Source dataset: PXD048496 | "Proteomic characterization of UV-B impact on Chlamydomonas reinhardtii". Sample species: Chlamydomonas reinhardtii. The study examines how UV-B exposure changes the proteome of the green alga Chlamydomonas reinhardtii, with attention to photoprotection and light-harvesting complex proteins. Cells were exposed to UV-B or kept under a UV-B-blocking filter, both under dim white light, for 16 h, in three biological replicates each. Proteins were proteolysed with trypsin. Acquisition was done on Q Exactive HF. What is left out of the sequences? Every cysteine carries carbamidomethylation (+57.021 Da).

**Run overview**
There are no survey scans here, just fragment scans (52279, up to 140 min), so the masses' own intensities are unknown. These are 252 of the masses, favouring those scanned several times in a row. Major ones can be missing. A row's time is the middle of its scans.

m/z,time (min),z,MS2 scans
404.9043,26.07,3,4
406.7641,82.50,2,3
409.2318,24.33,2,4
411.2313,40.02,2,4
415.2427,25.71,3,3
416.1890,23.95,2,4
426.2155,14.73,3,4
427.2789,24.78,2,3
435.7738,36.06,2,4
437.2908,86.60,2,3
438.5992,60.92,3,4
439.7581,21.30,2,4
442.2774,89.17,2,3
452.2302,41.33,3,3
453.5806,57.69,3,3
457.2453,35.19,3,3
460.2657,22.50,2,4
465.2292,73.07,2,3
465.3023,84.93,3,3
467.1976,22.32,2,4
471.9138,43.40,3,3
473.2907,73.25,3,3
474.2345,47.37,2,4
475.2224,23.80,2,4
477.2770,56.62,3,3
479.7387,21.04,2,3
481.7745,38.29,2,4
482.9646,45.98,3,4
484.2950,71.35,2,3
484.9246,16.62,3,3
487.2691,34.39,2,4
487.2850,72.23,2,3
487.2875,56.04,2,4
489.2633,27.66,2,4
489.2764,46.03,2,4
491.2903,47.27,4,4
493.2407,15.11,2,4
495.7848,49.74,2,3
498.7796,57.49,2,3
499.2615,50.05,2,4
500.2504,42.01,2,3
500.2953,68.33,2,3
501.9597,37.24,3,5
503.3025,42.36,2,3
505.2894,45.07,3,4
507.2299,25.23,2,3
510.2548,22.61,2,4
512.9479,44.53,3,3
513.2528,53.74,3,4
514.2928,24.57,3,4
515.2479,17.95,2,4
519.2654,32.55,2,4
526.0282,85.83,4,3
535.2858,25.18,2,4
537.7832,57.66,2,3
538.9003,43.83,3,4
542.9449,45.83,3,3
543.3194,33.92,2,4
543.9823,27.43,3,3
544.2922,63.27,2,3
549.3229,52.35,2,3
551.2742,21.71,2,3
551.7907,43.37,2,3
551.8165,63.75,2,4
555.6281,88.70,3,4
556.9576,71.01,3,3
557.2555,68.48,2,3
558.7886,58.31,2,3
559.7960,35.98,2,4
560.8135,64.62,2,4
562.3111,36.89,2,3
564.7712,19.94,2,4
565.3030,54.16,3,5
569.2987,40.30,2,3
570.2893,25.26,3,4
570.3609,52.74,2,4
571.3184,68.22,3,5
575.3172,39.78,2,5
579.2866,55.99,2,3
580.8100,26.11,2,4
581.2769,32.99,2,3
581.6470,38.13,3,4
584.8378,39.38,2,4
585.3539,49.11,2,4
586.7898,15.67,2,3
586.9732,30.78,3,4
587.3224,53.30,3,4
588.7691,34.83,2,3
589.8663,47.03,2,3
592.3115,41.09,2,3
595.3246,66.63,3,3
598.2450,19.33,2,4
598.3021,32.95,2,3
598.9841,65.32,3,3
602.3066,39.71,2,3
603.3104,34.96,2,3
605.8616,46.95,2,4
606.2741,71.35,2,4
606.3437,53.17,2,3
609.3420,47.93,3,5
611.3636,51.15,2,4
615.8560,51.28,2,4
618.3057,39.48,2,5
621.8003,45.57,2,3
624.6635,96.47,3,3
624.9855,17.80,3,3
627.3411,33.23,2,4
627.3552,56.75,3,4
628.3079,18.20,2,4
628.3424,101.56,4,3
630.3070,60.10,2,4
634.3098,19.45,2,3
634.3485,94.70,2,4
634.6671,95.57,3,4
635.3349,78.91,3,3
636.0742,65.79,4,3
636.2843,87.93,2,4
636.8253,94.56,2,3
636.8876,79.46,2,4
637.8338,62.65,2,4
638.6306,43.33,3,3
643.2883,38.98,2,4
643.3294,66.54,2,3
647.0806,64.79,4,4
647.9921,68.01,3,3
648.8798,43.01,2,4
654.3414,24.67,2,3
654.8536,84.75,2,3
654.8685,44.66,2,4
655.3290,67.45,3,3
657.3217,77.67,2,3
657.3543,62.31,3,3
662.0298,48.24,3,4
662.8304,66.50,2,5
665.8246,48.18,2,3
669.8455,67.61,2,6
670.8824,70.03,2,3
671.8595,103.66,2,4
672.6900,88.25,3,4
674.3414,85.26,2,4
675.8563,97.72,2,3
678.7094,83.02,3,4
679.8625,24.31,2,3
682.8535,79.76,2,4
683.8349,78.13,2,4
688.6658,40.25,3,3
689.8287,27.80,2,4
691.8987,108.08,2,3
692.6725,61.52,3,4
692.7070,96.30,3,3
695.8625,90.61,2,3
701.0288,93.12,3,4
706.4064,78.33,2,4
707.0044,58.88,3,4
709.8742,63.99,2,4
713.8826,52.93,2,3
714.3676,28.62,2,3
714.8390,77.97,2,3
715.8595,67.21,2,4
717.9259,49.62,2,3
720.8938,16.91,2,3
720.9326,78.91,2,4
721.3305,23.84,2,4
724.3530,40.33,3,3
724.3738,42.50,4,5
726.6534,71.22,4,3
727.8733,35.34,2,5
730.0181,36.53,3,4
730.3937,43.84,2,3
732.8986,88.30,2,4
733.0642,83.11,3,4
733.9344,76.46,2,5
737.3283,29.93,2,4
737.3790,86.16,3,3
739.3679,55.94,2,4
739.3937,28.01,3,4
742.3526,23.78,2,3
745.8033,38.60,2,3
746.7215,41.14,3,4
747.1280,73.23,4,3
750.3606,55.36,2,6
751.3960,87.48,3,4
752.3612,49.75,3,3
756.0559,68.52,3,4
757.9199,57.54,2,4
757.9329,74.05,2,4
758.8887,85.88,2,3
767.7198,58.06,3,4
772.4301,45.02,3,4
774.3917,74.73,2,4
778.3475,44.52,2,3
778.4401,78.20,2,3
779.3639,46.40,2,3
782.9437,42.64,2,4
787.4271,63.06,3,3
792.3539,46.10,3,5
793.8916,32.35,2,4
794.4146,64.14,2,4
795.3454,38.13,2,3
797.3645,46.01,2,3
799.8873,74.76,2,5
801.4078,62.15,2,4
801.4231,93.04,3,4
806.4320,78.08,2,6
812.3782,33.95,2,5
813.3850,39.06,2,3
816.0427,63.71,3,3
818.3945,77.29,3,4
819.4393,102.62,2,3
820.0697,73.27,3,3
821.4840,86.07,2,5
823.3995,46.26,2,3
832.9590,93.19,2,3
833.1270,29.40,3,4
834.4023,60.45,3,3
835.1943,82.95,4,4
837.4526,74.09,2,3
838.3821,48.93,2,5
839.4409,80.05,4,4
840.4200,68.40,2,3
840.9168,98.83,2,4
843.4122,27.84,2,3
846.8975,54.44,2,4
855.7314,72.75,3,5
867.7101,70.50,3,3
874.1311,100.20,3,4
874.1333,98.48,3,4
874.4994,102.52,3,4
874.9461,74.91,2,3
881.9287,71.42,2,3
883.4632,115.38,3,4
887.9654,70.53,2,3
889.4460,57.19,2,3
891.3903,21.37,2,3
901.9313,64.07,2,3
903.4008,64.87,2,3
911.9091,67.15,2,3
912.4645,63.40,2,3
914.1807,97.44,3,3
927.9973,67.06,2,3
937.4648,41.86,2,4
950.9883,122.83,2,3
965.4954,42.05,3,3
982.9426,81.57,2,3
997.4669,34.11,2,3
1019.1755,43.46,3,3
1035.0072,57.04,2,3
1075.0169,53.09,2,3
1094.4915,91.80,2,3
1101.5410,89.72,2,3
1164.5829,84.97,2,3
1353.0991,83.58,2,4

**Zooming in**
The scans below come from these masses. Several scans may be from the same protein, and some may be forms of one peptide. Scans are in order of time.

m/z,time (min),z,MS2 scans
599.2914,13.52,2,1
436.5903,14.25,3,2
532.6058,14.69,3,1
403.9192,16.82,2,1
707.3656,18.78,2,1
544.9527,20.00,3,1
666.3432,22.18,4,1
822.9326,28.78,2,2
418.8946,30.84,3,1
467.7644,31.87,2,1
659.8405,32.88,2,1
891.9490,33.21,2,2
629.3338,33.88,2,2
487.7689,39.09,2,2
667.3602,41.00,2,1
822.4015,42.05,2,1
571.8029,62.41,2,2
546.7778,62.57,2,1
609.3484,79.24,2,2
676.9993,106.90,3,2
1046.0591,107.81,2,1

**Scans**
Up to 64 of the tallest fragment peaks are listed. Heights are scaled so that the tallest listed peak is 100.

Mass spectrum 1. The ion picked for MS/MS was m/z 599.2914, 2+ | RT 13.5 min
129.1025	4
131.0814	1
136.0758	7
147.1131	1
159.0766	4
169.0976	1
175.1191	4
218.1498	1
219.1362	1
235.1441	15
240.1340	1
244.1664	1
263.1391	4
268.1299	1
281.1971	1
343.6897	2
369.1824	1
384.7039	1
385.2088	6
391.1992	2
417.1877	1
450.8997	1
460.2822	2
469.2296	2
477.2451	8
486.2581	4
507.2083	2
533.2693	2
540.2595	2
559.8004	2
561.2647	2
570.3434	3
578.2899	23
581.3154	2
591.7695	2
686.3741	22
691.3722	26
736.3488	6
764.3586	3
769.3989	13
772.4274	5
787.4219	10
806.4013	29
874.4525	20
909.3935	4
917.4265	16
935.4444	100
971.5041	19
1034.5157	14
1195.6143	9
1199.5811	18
Peptide call: YVEDITSTNR
Confidence: 99%
Protein: ACT domain-containing protein (CHLRE_01g055453v5, A0A2K3E8D8)
Annotation:
136.0758	immonium Y
175.1191	y1
235.1441	a2
263.1391	b2
477.2451	y4
507.2083	b4
561.2647	y5-NH3
578.2899	y5
691.3722	y6
806.4013	y7
917.4265	y8-H2O
935.4444	y8
1034.5157	y9

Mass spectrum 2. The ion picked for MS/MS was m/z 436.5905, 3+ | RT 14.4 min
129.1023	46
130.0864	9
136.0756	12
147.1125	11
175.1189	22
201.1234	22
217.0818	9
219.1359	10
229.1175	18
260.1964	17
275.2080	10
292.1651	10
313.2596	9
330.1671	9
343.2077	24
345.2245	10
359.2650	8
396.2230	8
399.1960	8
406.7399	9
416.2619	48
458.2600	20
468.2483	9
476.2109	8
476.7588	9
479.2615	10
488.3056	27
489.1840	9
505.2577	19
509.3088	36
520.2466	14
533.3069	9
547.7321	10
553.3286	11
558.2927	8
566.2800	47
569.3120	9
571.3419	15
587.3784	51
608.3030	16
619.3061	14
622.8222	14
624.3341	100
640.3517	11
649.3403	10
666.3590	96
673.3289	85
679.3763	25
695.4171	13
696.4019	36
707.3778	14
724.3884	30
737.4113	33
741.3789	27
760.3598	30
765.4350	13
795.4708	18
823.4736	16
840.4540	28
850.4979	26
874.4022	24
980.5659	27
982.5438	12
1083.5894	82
Peptide call: LKSEILDAYKK
Confidence: 99%
Protein: Small ribosomal subunit protein uS7c (rps7, P48267)
Annotation:
129.1023	y1-H2O
130.0864	y1-NH3
136.0756	immonium Y
147.1125	y1
275.2080	y2
458.2600	b4
509.3088	y4
553.3286	b5-H2O
571.3419	b5
624.3341	y5
737.4113	y6
850.4979	y7

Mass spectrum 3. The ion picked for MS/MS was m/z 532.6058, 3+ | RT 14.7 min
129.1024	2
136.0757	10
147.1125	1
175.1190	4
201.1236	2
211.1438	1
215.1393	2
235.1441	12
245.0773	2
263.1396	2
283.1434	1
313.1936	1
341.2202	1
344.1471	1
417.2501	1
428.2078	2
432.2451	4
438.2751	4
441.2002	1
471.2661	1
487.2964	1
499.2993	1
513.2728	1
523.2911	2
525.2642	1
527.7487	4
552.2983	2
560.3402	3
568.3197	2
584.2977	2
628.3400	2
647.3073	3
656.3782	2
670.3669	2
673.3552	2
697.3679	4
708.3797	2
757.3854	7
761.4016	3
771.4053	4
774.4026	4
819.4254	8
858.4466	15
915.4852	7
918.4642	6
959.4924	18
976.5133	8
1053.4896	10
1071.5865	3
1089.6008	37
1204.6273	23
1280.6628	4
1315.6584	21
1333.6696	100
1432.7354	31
Against scan 1, this peptide measures about 398.23 Da heavier. The peaks in common include that scan's b2 and y1. Moved by the same mass: that scan's y5 to 976.5133 (y8 here), y6 to 1089.6008 (y9 here), y7 to 1204.6273 (y10 here), y8 to 1333.6696 (y11 here), y9 to 1432.7354 (y12 here).
Peptide call: YVEDITSTNRIER
Confidence: 99%
Protein: ACT domain-containing protein (CHLRE_01g055453v5, A0A2K3E8D8)
Annotation:
136.0757	immonium Y
175.1190	y1
215.1393	int IT
235.1441	a2
245.0773	int ED
263.1396	b2
344.1471	int VED
417.2501	y3
670.3669	y5-NH3
771.4053	y6-NH3
858.4466	y7-NH3
959.4924	y8-NH3
976.5133	y8
1071.5865	y9-H2O
1089.6008	y9
1204.6273	y10
1315.6584	y11-H2O
1333.6696	y11
1432.7354	y12

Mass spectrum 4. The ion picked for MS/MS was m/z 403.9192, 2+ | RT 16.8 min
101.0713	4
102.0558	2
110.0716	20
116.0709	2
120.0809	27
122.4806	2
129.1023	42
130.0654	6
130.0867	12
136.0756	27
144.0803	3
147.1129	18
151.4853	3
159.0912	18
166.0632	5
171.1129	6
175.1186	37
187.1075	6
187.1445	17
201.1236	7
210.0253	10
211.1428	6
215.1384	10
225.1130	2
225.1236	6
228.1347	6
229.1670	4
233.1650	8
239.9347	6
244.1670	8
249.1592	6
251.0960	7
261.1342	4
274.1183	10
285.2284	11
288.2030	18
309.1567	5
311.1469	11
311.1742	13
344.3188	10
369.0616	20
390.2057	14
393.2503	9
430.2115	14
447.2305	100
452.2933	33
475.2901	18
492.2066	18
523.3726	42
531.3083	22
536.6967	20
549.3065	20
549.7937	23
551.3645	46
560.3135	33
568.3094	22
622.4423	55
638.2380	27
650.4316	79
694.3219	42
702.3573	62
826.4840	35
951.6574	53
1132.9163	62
Peptide call: no peptide assigned

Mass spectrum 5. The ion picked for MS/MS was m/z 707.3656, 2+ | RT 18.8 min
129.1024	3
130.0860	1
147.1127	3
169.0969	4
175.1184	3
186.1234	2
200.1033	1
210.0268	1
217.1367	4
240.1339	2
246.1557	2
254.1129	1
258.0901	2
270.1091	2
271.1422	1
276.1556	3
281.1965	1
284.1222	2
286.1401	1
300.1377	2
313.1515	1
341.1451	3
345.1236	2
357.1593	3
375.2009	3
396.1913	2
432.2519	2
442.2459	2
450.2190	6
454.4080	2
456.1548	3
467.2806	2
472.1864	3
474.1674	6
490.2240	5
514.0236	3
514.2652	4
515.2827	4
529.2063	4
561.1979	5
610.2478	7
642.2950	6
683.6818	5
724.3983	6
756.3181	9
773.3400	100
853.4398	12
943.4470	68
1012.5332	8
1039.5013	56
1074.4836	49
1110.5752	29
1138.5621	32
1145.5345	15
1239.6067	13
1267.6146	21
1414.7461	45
Peptide call: (+27.99)-VETRPLEEGVEK
Confidence: 80%
Protein: ACT domain-containing protein (CHLRE_01g055453v5, A0A2K3E8D8), if the peptide is right
Annotation:
129.1024	y1-H2O
130.0860	y1-NH3
147.1127	y1
276.1556	y2
286.1401	int EGV
514.2652	b4
724.3983	b6
853.4398	b7
1039.5013	b9
1110.5752	a10
1138.5621	b10
1267.6146	b11

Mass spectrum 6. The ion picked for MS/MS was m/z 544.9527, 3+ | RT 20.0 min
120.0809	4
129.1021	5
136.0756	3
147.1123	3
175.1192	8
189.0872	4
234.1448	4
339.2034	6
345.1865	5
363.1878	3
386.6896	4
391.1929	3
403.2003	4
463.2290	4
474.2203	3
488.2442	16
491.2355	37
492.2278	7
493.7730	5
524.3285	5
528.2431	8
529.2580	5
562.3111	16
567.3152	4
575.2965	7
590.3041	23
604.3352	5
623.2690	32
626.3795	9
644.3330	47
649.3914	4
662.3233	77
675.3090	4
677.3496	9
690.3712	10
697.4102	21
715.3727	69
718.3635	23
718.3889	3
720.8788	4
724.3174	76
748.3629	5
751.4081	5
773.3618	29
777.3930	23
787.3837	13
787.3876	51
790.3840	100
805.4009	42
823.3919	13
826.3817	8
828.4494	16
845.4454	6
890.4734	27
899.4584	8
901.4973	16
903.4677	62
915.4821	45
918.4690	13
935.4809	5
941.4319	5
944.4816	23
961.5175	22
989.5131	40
Peptide call: RGYNVQSLAVGPSER
Confidence: 99%
Protein: ACT domain-containing protein (CHLRE_01g055453v5, A0A2K3E8D8)
Annotation:
136.0756	immonium Y
175.1192	y1
391.1929	y3
403.2003	b7++
488.2442	y4
491.2355	b4
528.2431	y5-NH3
562.3111	a5
590.3041	b5
644.3330	y6
690.3712	a6
715.3727	y7
718.3635	b6
787.3837	b7-H2O
805.4009	b7
828.4494	y8
915.4821	y9
918.4690	b8
961.5175	a9
989.5131	b9

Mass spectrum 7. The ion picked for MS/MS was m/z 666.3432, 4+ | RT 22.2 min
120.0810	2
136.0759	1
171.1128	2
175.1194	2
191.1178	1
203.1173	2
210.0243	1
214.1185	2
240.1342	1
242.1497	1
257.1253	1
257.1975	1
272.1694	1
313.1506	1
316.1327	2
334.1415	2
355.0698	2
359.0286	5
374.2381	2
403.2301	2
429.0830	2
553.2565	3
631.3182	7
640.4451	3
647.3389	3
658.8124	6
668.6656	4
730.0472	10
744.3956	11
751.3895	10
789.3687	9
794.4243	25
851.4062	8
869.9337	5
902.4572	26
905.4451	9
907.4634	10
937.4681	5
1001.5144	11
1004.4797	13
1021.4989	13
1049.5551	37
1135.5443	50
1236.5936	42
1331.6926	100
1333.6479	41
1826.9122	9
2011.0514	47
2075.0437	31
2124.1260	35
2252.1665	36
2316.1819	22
Peptide call: FAQQLAIAM(+15.99)ANRPPTERPYGSTAR
Confidence: 90%
Protein: Uncharacterized protein (CHLRE_06g278104v5, A0A2K3DNW8)
Annotation:
120.0810	immonium F
136.0759	immonium Y
175.1194	y1
191.1178	a2
668.6656	y18+++
730.0472	y20+++
744.3956	y13++
869.9337	b16-NH3++
907.4634	y8
937.4681	y17-NH3++
1331.6926	b12
2011.0514	y19-CH4SO
2075.0437	y19
2124.1260	y20-CH4SO
2252.1665	b21-CH4SO
2316.1819	b21

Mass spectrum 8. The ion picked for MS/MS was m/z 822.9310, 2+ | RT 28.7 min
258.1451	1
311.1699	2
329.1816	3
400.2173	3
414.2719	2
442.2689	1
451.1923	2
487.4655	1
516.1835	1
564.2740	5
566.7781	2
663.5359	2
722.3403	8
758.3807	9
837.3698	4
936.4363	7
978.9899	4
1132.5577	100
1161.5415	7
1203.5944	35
Peptide call: ALSGIAPVVDASSSQSR
Confidence: 90%
Protein: CCB4 (CHLRE_08g382300v5, A5H8I1)
Annotation:
258.1451	int LSG
311.1699	b4-H2O
329.1816	b4
414.2719	a5
442.2689	b5
564.2740	y5
566.7781	y11++
722.3403	y7
837.3698	y8
936.4363	y9
1132.5577	y11
1203.5944	y12

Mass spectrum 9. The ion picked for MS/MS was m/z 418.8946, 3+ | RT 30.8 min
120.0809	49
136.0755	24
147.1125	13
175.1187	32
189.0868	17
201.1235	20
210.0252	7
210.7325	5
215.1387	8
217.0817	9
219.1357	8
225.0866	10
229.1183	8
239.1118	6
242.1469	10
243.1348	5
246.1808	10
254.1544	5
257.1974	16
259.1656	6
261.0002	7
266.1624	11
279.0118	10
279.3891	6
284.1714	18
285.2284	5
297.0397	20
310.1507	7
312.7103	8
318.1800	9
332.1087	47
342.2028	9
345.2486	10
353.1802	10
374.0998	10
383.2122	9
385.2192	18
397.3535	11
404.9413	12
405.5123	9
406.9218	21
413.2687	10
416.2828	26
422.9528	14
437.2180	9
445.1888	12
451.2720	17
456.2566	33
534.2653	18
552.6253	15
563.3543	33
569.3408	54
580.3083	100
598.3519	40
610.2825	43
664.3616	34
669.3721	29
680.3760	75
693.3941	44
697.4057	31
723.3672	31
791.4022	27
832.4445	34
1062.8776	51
Peptide call: SEDLLQIATHK
Confidence: 99%
Protein: Uncharacterized protein (CHLRE_03g190400v5, A0A2K3DYB1)
Annotation:
147.1125	y1
189.0868	a2
217.0817	b2
266.1624	y2-H2O
284.1714	y2
310.1507	int ATH
332.1087	b3
342.2028	int DLL
385.2192	y3
445.1888	b4
456.2566	y4
569.3408	y5
680.3760	y6-NH3
697.4057	y6

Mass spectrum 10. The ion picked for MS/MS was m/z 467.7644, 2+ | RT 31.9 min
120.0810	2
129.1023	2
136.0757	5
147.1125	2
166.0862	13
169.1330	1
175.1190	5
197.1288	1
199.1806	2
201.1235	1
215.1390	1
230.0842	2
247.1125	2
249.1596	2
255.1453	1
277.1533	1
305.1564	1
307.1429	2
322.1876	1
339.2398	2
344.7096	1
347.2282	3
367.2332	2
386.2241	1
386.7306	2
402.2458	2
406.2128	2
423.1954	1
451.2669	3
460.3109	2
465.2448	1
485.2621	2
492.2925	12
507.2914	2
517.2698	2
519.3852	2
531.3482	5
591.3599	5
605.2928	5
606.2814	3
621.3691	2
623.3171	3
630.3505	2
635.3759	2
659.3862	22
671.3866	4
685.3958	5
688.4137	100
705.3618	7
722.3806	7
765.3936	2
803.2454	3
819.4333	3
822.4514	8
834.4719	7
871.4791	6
Peptide call: VM(+15.99)PVGLFR
Confidence: 95%
Protein: Uncharacterized protein (CHLRE_16g678000v5, A0A2K3CV95)
Annotation:
120.0810	immonium F
169.1330	int PV-CO
175.1190	y1
197.1288	int PV
247.1125	b2
322.1876	y2
344.7096	y6++
367.2332	int PVGL
492.2925	y4
591.3599	y5
671.3866	y6-NH3
688.4137	y6

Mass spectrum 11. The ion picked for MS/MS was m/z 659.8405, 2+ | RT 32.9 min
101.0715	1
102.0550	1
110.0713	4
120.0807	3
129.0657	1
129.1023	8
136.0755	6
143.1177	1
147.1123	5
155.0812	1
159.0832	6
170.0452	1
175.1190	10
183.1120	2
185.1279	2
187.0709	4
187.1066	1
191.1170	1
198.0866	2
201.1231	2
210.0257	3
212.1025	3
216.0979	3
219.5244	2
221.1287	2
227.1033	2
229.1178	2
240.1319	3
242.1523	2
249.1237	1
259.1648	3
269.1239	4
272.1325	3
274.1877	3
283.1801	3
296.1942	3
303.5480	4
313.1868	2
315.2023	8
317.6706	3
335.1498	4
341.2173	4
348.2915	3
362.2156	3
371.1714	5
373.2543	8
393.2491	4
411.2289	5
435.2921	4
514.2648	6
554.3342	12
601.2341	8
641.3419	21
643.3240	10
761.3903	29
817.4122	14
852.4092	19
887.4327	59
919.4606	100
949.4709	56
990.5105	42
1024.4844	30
Peptide call: LGGTAGTWSDVVR
Confidence: 95%
Protein: Adrenodoxin reductase (EZY10, A2PZC1)
Annotation:
143.1177	a2
175.1190	y1
198.0866	int GGT-H2O
216.0979	int GGT
274.1877	y2
373.2543	y3
761.3903	y6
919.4606	y8
990.5105	y9

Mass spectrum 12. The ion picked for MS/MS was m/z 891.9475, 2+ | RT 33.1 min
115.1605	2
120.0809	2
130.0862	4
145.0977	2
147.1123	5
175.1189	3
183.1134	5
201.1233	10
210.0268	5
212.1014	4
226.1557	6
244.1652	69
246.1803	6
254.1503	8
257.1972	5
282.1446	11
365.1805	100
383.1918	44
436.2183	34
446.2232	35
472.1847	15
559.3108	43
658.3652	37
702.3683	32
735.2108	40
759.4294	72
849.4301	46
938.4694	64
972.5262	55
Peptide call: (-17.03)-QAVTANNENVTVLSDPK
Confidence: 99%
Protein: Mitochondrial cardiolipin hydrolase (CHLREDRAFT_190403, A8IW99)
Annotation:
130.0862	y1-NH3
147.1123	y1
183.1134	int VT-H2O
201.1233	int VT
226.1557	y2-H2O
244.1652	y2
254.1503	a3
282.1446	b3
365.1805	b4-H2O
383.1918	b4
436.2183	b5-H2O
446.2232	y4
559.3108	y5
759.4294	y7
972.5262	y9

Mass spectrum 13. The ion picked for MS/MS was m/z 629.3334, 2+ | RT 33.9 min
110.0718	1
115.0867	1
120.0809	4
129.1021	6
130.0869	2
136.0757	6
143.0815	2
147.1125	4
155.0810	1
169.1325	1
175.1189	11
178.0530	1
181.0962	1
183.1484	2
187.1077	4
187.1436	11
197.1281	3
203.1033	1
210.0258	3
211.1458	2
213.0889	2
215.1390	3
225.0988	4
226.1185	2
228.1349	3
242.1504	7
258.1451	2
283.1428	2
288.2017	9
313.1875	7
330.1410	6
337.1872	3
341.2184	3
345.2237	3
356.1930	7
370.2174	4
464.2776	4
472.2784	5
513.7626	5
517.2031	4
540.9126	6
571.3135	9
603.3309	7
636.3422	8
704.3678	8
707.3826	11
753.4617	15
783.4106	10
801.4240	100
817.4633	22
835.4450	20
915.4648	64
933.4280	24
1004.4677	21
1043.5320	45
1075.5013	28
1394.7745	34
Peptide call: TLQNPTWLER
Confidence: 98%
Protein: Amine oxidase domain-containing protein (CHLRE_16g686400v5, A0A2K3CUP7)
Annotation:
175.1189	y1
187.1436	a2
197.1281	b2-H2O
215.1390	b2
242.1504	int LQ
356.1930	int LQN
513.7626	y8-NH3++
603.3309	y4
704.3678	y5
783.4106	y6-H2O
801.4240	y6
915.4648	y7
1043.5320	y8

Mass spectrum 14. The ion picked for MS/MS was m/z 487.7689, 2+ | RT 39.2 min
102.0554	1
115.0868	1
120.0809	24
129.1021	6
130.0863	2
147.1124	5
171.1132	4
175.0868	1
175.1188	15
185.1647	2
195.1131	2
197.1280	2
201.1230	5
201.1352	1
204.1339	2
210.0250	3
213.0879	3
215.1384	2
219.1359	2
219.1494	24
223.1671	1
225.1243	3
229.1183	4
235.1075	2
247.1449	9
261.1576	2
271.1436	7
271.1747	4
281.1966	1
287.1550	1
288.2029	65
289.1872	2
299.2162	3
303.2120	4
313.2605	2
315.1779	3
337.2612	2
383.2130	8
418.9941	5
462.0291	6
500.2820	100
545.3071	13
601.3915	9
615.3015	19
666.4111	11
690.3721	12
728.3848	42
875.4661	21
Peptide call: VFLDPDLR
Confidence: 99%
Protein: Amine oxidase domain-containing protein (CHLRE_16g686400v5, A0A2K3CUP7)
Annotation:
120.0809	immonium F
175.1188	y1
201.1230	int LD-CO
213.0879	int DP
219.1494	a2
229.1183	int LD
247.1449	b2
261.1576	int FL
271.1747	y2-NH3
288.2029	y2
500.2820	y4
615.3015	y5
728.3848	y6
875.4661	y7

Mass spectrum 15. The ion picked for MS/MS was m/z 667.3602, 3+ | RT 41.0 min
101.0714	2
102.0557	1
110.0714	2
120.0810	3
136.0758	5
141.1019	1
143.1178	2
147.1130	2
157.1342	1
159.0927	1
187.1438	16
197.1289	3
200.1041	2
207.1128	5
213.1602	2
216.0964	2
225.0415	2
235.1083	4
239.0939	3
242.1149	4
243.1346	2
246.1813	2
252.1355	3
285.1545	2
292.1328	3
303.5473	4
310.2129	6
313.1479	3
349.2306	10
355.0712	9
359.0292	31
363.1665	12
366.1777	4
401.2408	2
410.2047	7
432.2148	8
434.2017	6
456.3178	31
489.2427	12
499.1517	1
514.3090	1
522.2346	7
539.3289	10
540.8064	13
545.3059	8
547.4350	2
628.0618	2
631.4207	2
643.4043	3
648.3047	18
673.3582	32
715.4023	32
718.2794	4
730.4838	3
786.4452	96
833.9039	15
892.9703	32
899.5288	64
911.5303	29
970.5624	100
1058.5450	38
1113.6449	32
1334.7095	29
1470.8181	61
Peptide call: TITGFQTHTTPVLLGAGER as its M+1 isotope
Confidence: 60%
Protein: 26S proteasome non-ATPase regulatory subunit 2 homolog (CHLRE_16g676197v5, A0A2K3CVU3), if the peptide is right
Annotation:
101.0714	immonium Q
102.0557	immonium E
110.0714	immonium H
120.0810	immonium F
187.1438	a2
197.1289	b2-H2O
310.2129	int PVL
432.2148	y4
434.2017	int TGFQ
489.2427	y5
715.4023	y7
892.9703	y17++
911.5303	y9
1113.6449	y11
1334.7095	y13-NH3

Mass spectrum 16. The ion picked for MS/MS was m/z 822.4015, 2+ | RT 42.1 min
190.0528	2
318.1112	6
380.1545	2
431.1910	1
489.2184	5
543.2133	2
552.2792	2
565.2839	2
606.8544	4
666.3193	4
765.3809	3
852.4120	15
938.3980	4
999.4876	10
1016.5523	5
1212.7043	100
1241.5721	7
Peptide call: TLSTNQFSVTENFR
Confidence: 90%
Protein: Endoplasmic reticulum-Golgi intermediate compartment protein 3 (CHLRE_13g579850v5, A0A2K3D097)
Annotation:
565.2839	y4
666.3193	y5
765.3809	y6
852.4120	y7
999.4876	y8
1241.5721	y10

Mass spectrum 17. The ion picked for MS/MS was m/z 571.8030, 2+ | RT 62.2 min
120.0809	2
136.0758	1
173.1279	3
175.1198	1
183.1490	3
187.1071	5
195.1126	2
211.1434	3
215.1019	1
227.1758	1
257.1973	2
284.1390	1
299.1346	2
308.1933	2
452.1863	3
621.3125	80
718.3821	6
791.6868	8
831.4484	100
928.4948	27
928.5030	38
Peptide call: DVPPLPWYR
Confidence: 99%
Protein: Transmembrane 9 superfamily member (CHLRE_16g675958v5, A0A2K3CTZ8)
Annotation:
136.0758	immonium Y
175.1198	y1
183.1490	int PL-CO
187.1071	a2
195.1126	int PP
211.1434	int PL
215.1019	b2
284.1390	int PW
308.1933	int PPL
621.3125	y4
831.4484	y6
928.5030	y7

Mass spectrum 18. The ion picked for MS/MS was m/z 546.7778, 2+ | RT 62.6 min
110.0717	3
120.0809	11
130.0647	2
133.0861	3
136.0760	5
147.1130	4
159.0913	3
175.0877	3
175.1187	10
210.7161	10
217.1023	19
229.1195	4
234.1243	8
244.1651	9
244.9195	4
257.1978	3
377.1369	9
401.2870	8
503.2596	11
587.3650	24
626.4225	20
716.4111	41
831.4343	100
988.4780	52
Peptide call: NFDEWILR
Confidence: 99%
Protein: Adrenodoxin reductase (EZY10, A2PZC1)
Annotation:
120.0809	immonium F
159.0913	immonium W
175.1187	y1
234.1243	a2
401.2870	y3
587.3650	y4
716.4111	y5
831.4343	y6

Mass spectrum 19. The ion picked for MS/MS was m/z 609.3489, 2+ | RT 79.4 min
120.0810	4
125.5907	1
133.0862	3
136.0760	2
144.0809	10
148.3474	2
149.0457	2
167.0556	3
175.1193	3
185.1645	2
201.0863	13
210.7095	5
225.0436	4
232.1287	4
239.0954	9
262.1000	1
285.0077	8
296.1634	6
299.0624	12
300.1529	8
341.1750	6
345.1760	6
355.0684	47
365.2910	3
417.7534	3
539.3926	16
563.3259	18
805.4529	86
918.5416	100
Peptide call: AEVLELAAVFR
Confidence: 99%
Protein: ACT domain-containing protein (CHLRE_01g055453v5, A0A2K3E8D8)
Annotation:
120.0810	immonium F
175.1193	y1
201.0863	b2
300.1529	b3
563.3259	y5
805.4529	y7
918.5416	y8

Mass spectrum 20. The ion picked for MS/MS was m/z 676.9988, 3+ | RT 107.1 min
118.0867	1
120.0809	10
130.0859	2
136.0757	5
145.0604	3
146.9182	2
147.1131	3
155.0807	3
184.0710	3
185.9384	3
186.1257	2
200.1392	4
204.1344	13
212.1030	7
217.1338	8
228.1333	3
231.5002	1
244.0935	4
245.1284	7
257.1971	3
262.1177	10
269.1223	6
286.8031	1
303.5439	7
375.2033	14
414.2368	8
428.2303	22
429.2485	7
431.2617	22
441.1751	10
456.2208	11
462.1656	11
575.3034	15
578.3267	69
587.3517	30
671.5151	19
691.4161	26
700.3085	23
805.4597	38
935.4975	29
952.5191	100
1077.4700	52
Peptide call: GSGDAAYPGGPFFNLFNLGK
Confidence: 90%
Protein: Chlorophyll a-b binding protein, chloroplastic (LHCA3, A0ABF7PHF8)
Annotation:
120.0809	immonium F
130.0859	y1-NH3
136.0757	immonium Y
145.0604	b2
147.1131	y1
155.0807	int PG
184.0710	b3-H2O
186.1257	y2-H2O
200.1392	int NL-CO
204.1344	y2
212.1030	int PGG
217.1338	int PF-CO
228.1333	int NL
244.0935	int GDA
245.1284	int PF
262.1177	int FN
375.2033	int FNL
414.2368	y4-NH3
431.2617	y4
441.1751	b6-H2O
578.3267	y5
691.4161	y6
805.4597	y7
935.4975	y8-NH3
952.5191	y8
1077.4700	b12

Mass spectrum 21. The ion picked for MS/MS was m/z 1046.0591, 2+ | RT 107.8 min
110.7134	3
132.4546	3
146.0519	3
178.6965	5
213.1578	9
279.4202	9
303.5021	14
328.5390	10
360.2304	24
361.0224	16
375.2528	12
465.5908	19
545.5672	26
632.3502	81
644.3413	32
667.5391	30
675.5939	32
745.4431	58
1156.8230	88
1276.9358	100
Peptide call: LVFVQSIDDLTDIPFVNR
Confidence: 60%
Protein: ACT domain-containing protein (CHLRE_01g055453v5, A0A2K3E8D8), if the peptide is right
Annotation:
213.1578	b2
360.2304	b3
632.3502	y5
745.4431	y6

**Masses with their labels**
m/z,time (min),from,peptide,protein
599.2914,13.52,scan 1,YVEDITSTNR,ACT domain-containing protein (A0A2K3E8D8)
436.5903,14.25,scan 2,LKSEILDAYKK,rps7
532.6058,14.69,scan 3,YVEDITSTNRIER,ACT domain-containing protein (A0A2K3E8D8)
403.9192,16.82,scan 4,unknown,-
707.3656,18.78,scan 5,(+27.99)-VETRPLEEGVEK (uncertain),"ACT domain-containing protein (A0A2K3E8D8), if the peptide is right"
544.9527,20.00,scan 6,RGYNVQSLAVGPSER,ACT domain-containing protein (A0A2K3E8D8)
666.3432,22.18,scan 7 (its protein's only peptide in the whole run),FAQQLAIAM(+15.99)ANRPPTERPYGSTAR,Uncharacterized protein (A0A2K3DNW8) (rests on one peptide)
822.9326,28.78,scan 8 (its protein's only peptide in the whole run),ALSGIAPVVDASSSQSR,CCB4 (A5H8I1) (rests on one peptide)
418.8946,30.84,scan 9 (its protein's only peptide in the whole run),SEDLLQIATHK,Uncharacterized protein (A0A2K3DYB1) (rests on one peptide)
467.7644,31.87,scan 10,VM(+15.99)PVGLFR,Uncharacterized protein (A0A2K3CV95)
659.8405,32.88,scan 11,LGGTAGTWSDVVR,EZY10
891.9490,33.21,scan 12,(-17.03)-QAVTANNENVTVLSDPK,CHLREDRAFT_190403
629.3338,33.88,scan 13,TLQNPTWLER,Amine oxidase domain-containing protein (A0A2K3CUP7)
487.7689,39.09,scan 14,VFLDPDLR,Amine oxidase domain-containing protein (A0A2K3CUP7)
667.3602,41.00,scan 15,TITGFQTHTTPVLLGAGER as its M+1 isotope (uncertain),"26S proteasome non-ATPase regulatory subunit 2 homolog (A0A2K3CVU3), if the peptide is right"
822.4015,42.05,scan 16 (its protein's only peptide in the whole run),TLSTNQFSVTENFR,Endoplasmic reticulum-Golgi intermediate compartment protein 3 (A0A2K3D097) (rests on one peptide)
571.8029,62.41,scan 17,DVPPLPWYR,Transmembrane 9 superfamily member (A0A2K3CTZ8)
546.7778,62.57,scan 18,NFDEWILR,EZY10
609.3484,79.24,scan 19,AEVLELAAVFR,ACT domain-containing protein (A0A2K3E8D8)
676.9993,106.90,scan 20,GSGDAAYPGGPFFNLFNLGK,LHCA3
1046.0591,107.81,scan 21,LVFVQSIDDLTDIPFVNR (uncertain),"ACT domain-containing protein (A0A2K3E8D8), if the peptide is right"

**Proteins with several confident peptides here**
- Scans 1, 3, 6 and 19: 4 peptides of ACT domain-containing protein (CHLRE_01g055453v5, A0A2K3E8D8). These scans cover residues 146-158, 174-184 and 338-352 of its 492 residues. Scans 5 and 21 may belong here too.
- Scans 11 and 18: 2 peptides of Adrenodoxin reductase (EZY10, A2PZC1). These scans cover residues 140-147 and 381-393 of its 504 residues.
- Scans 13 and 14: 2 peptides of Amine oxidase domain-containing protein (CHLRE_16g686400v5, A0A2K3CUP7). These scans cover residues 187-194 and 275-284 of its 507 residues.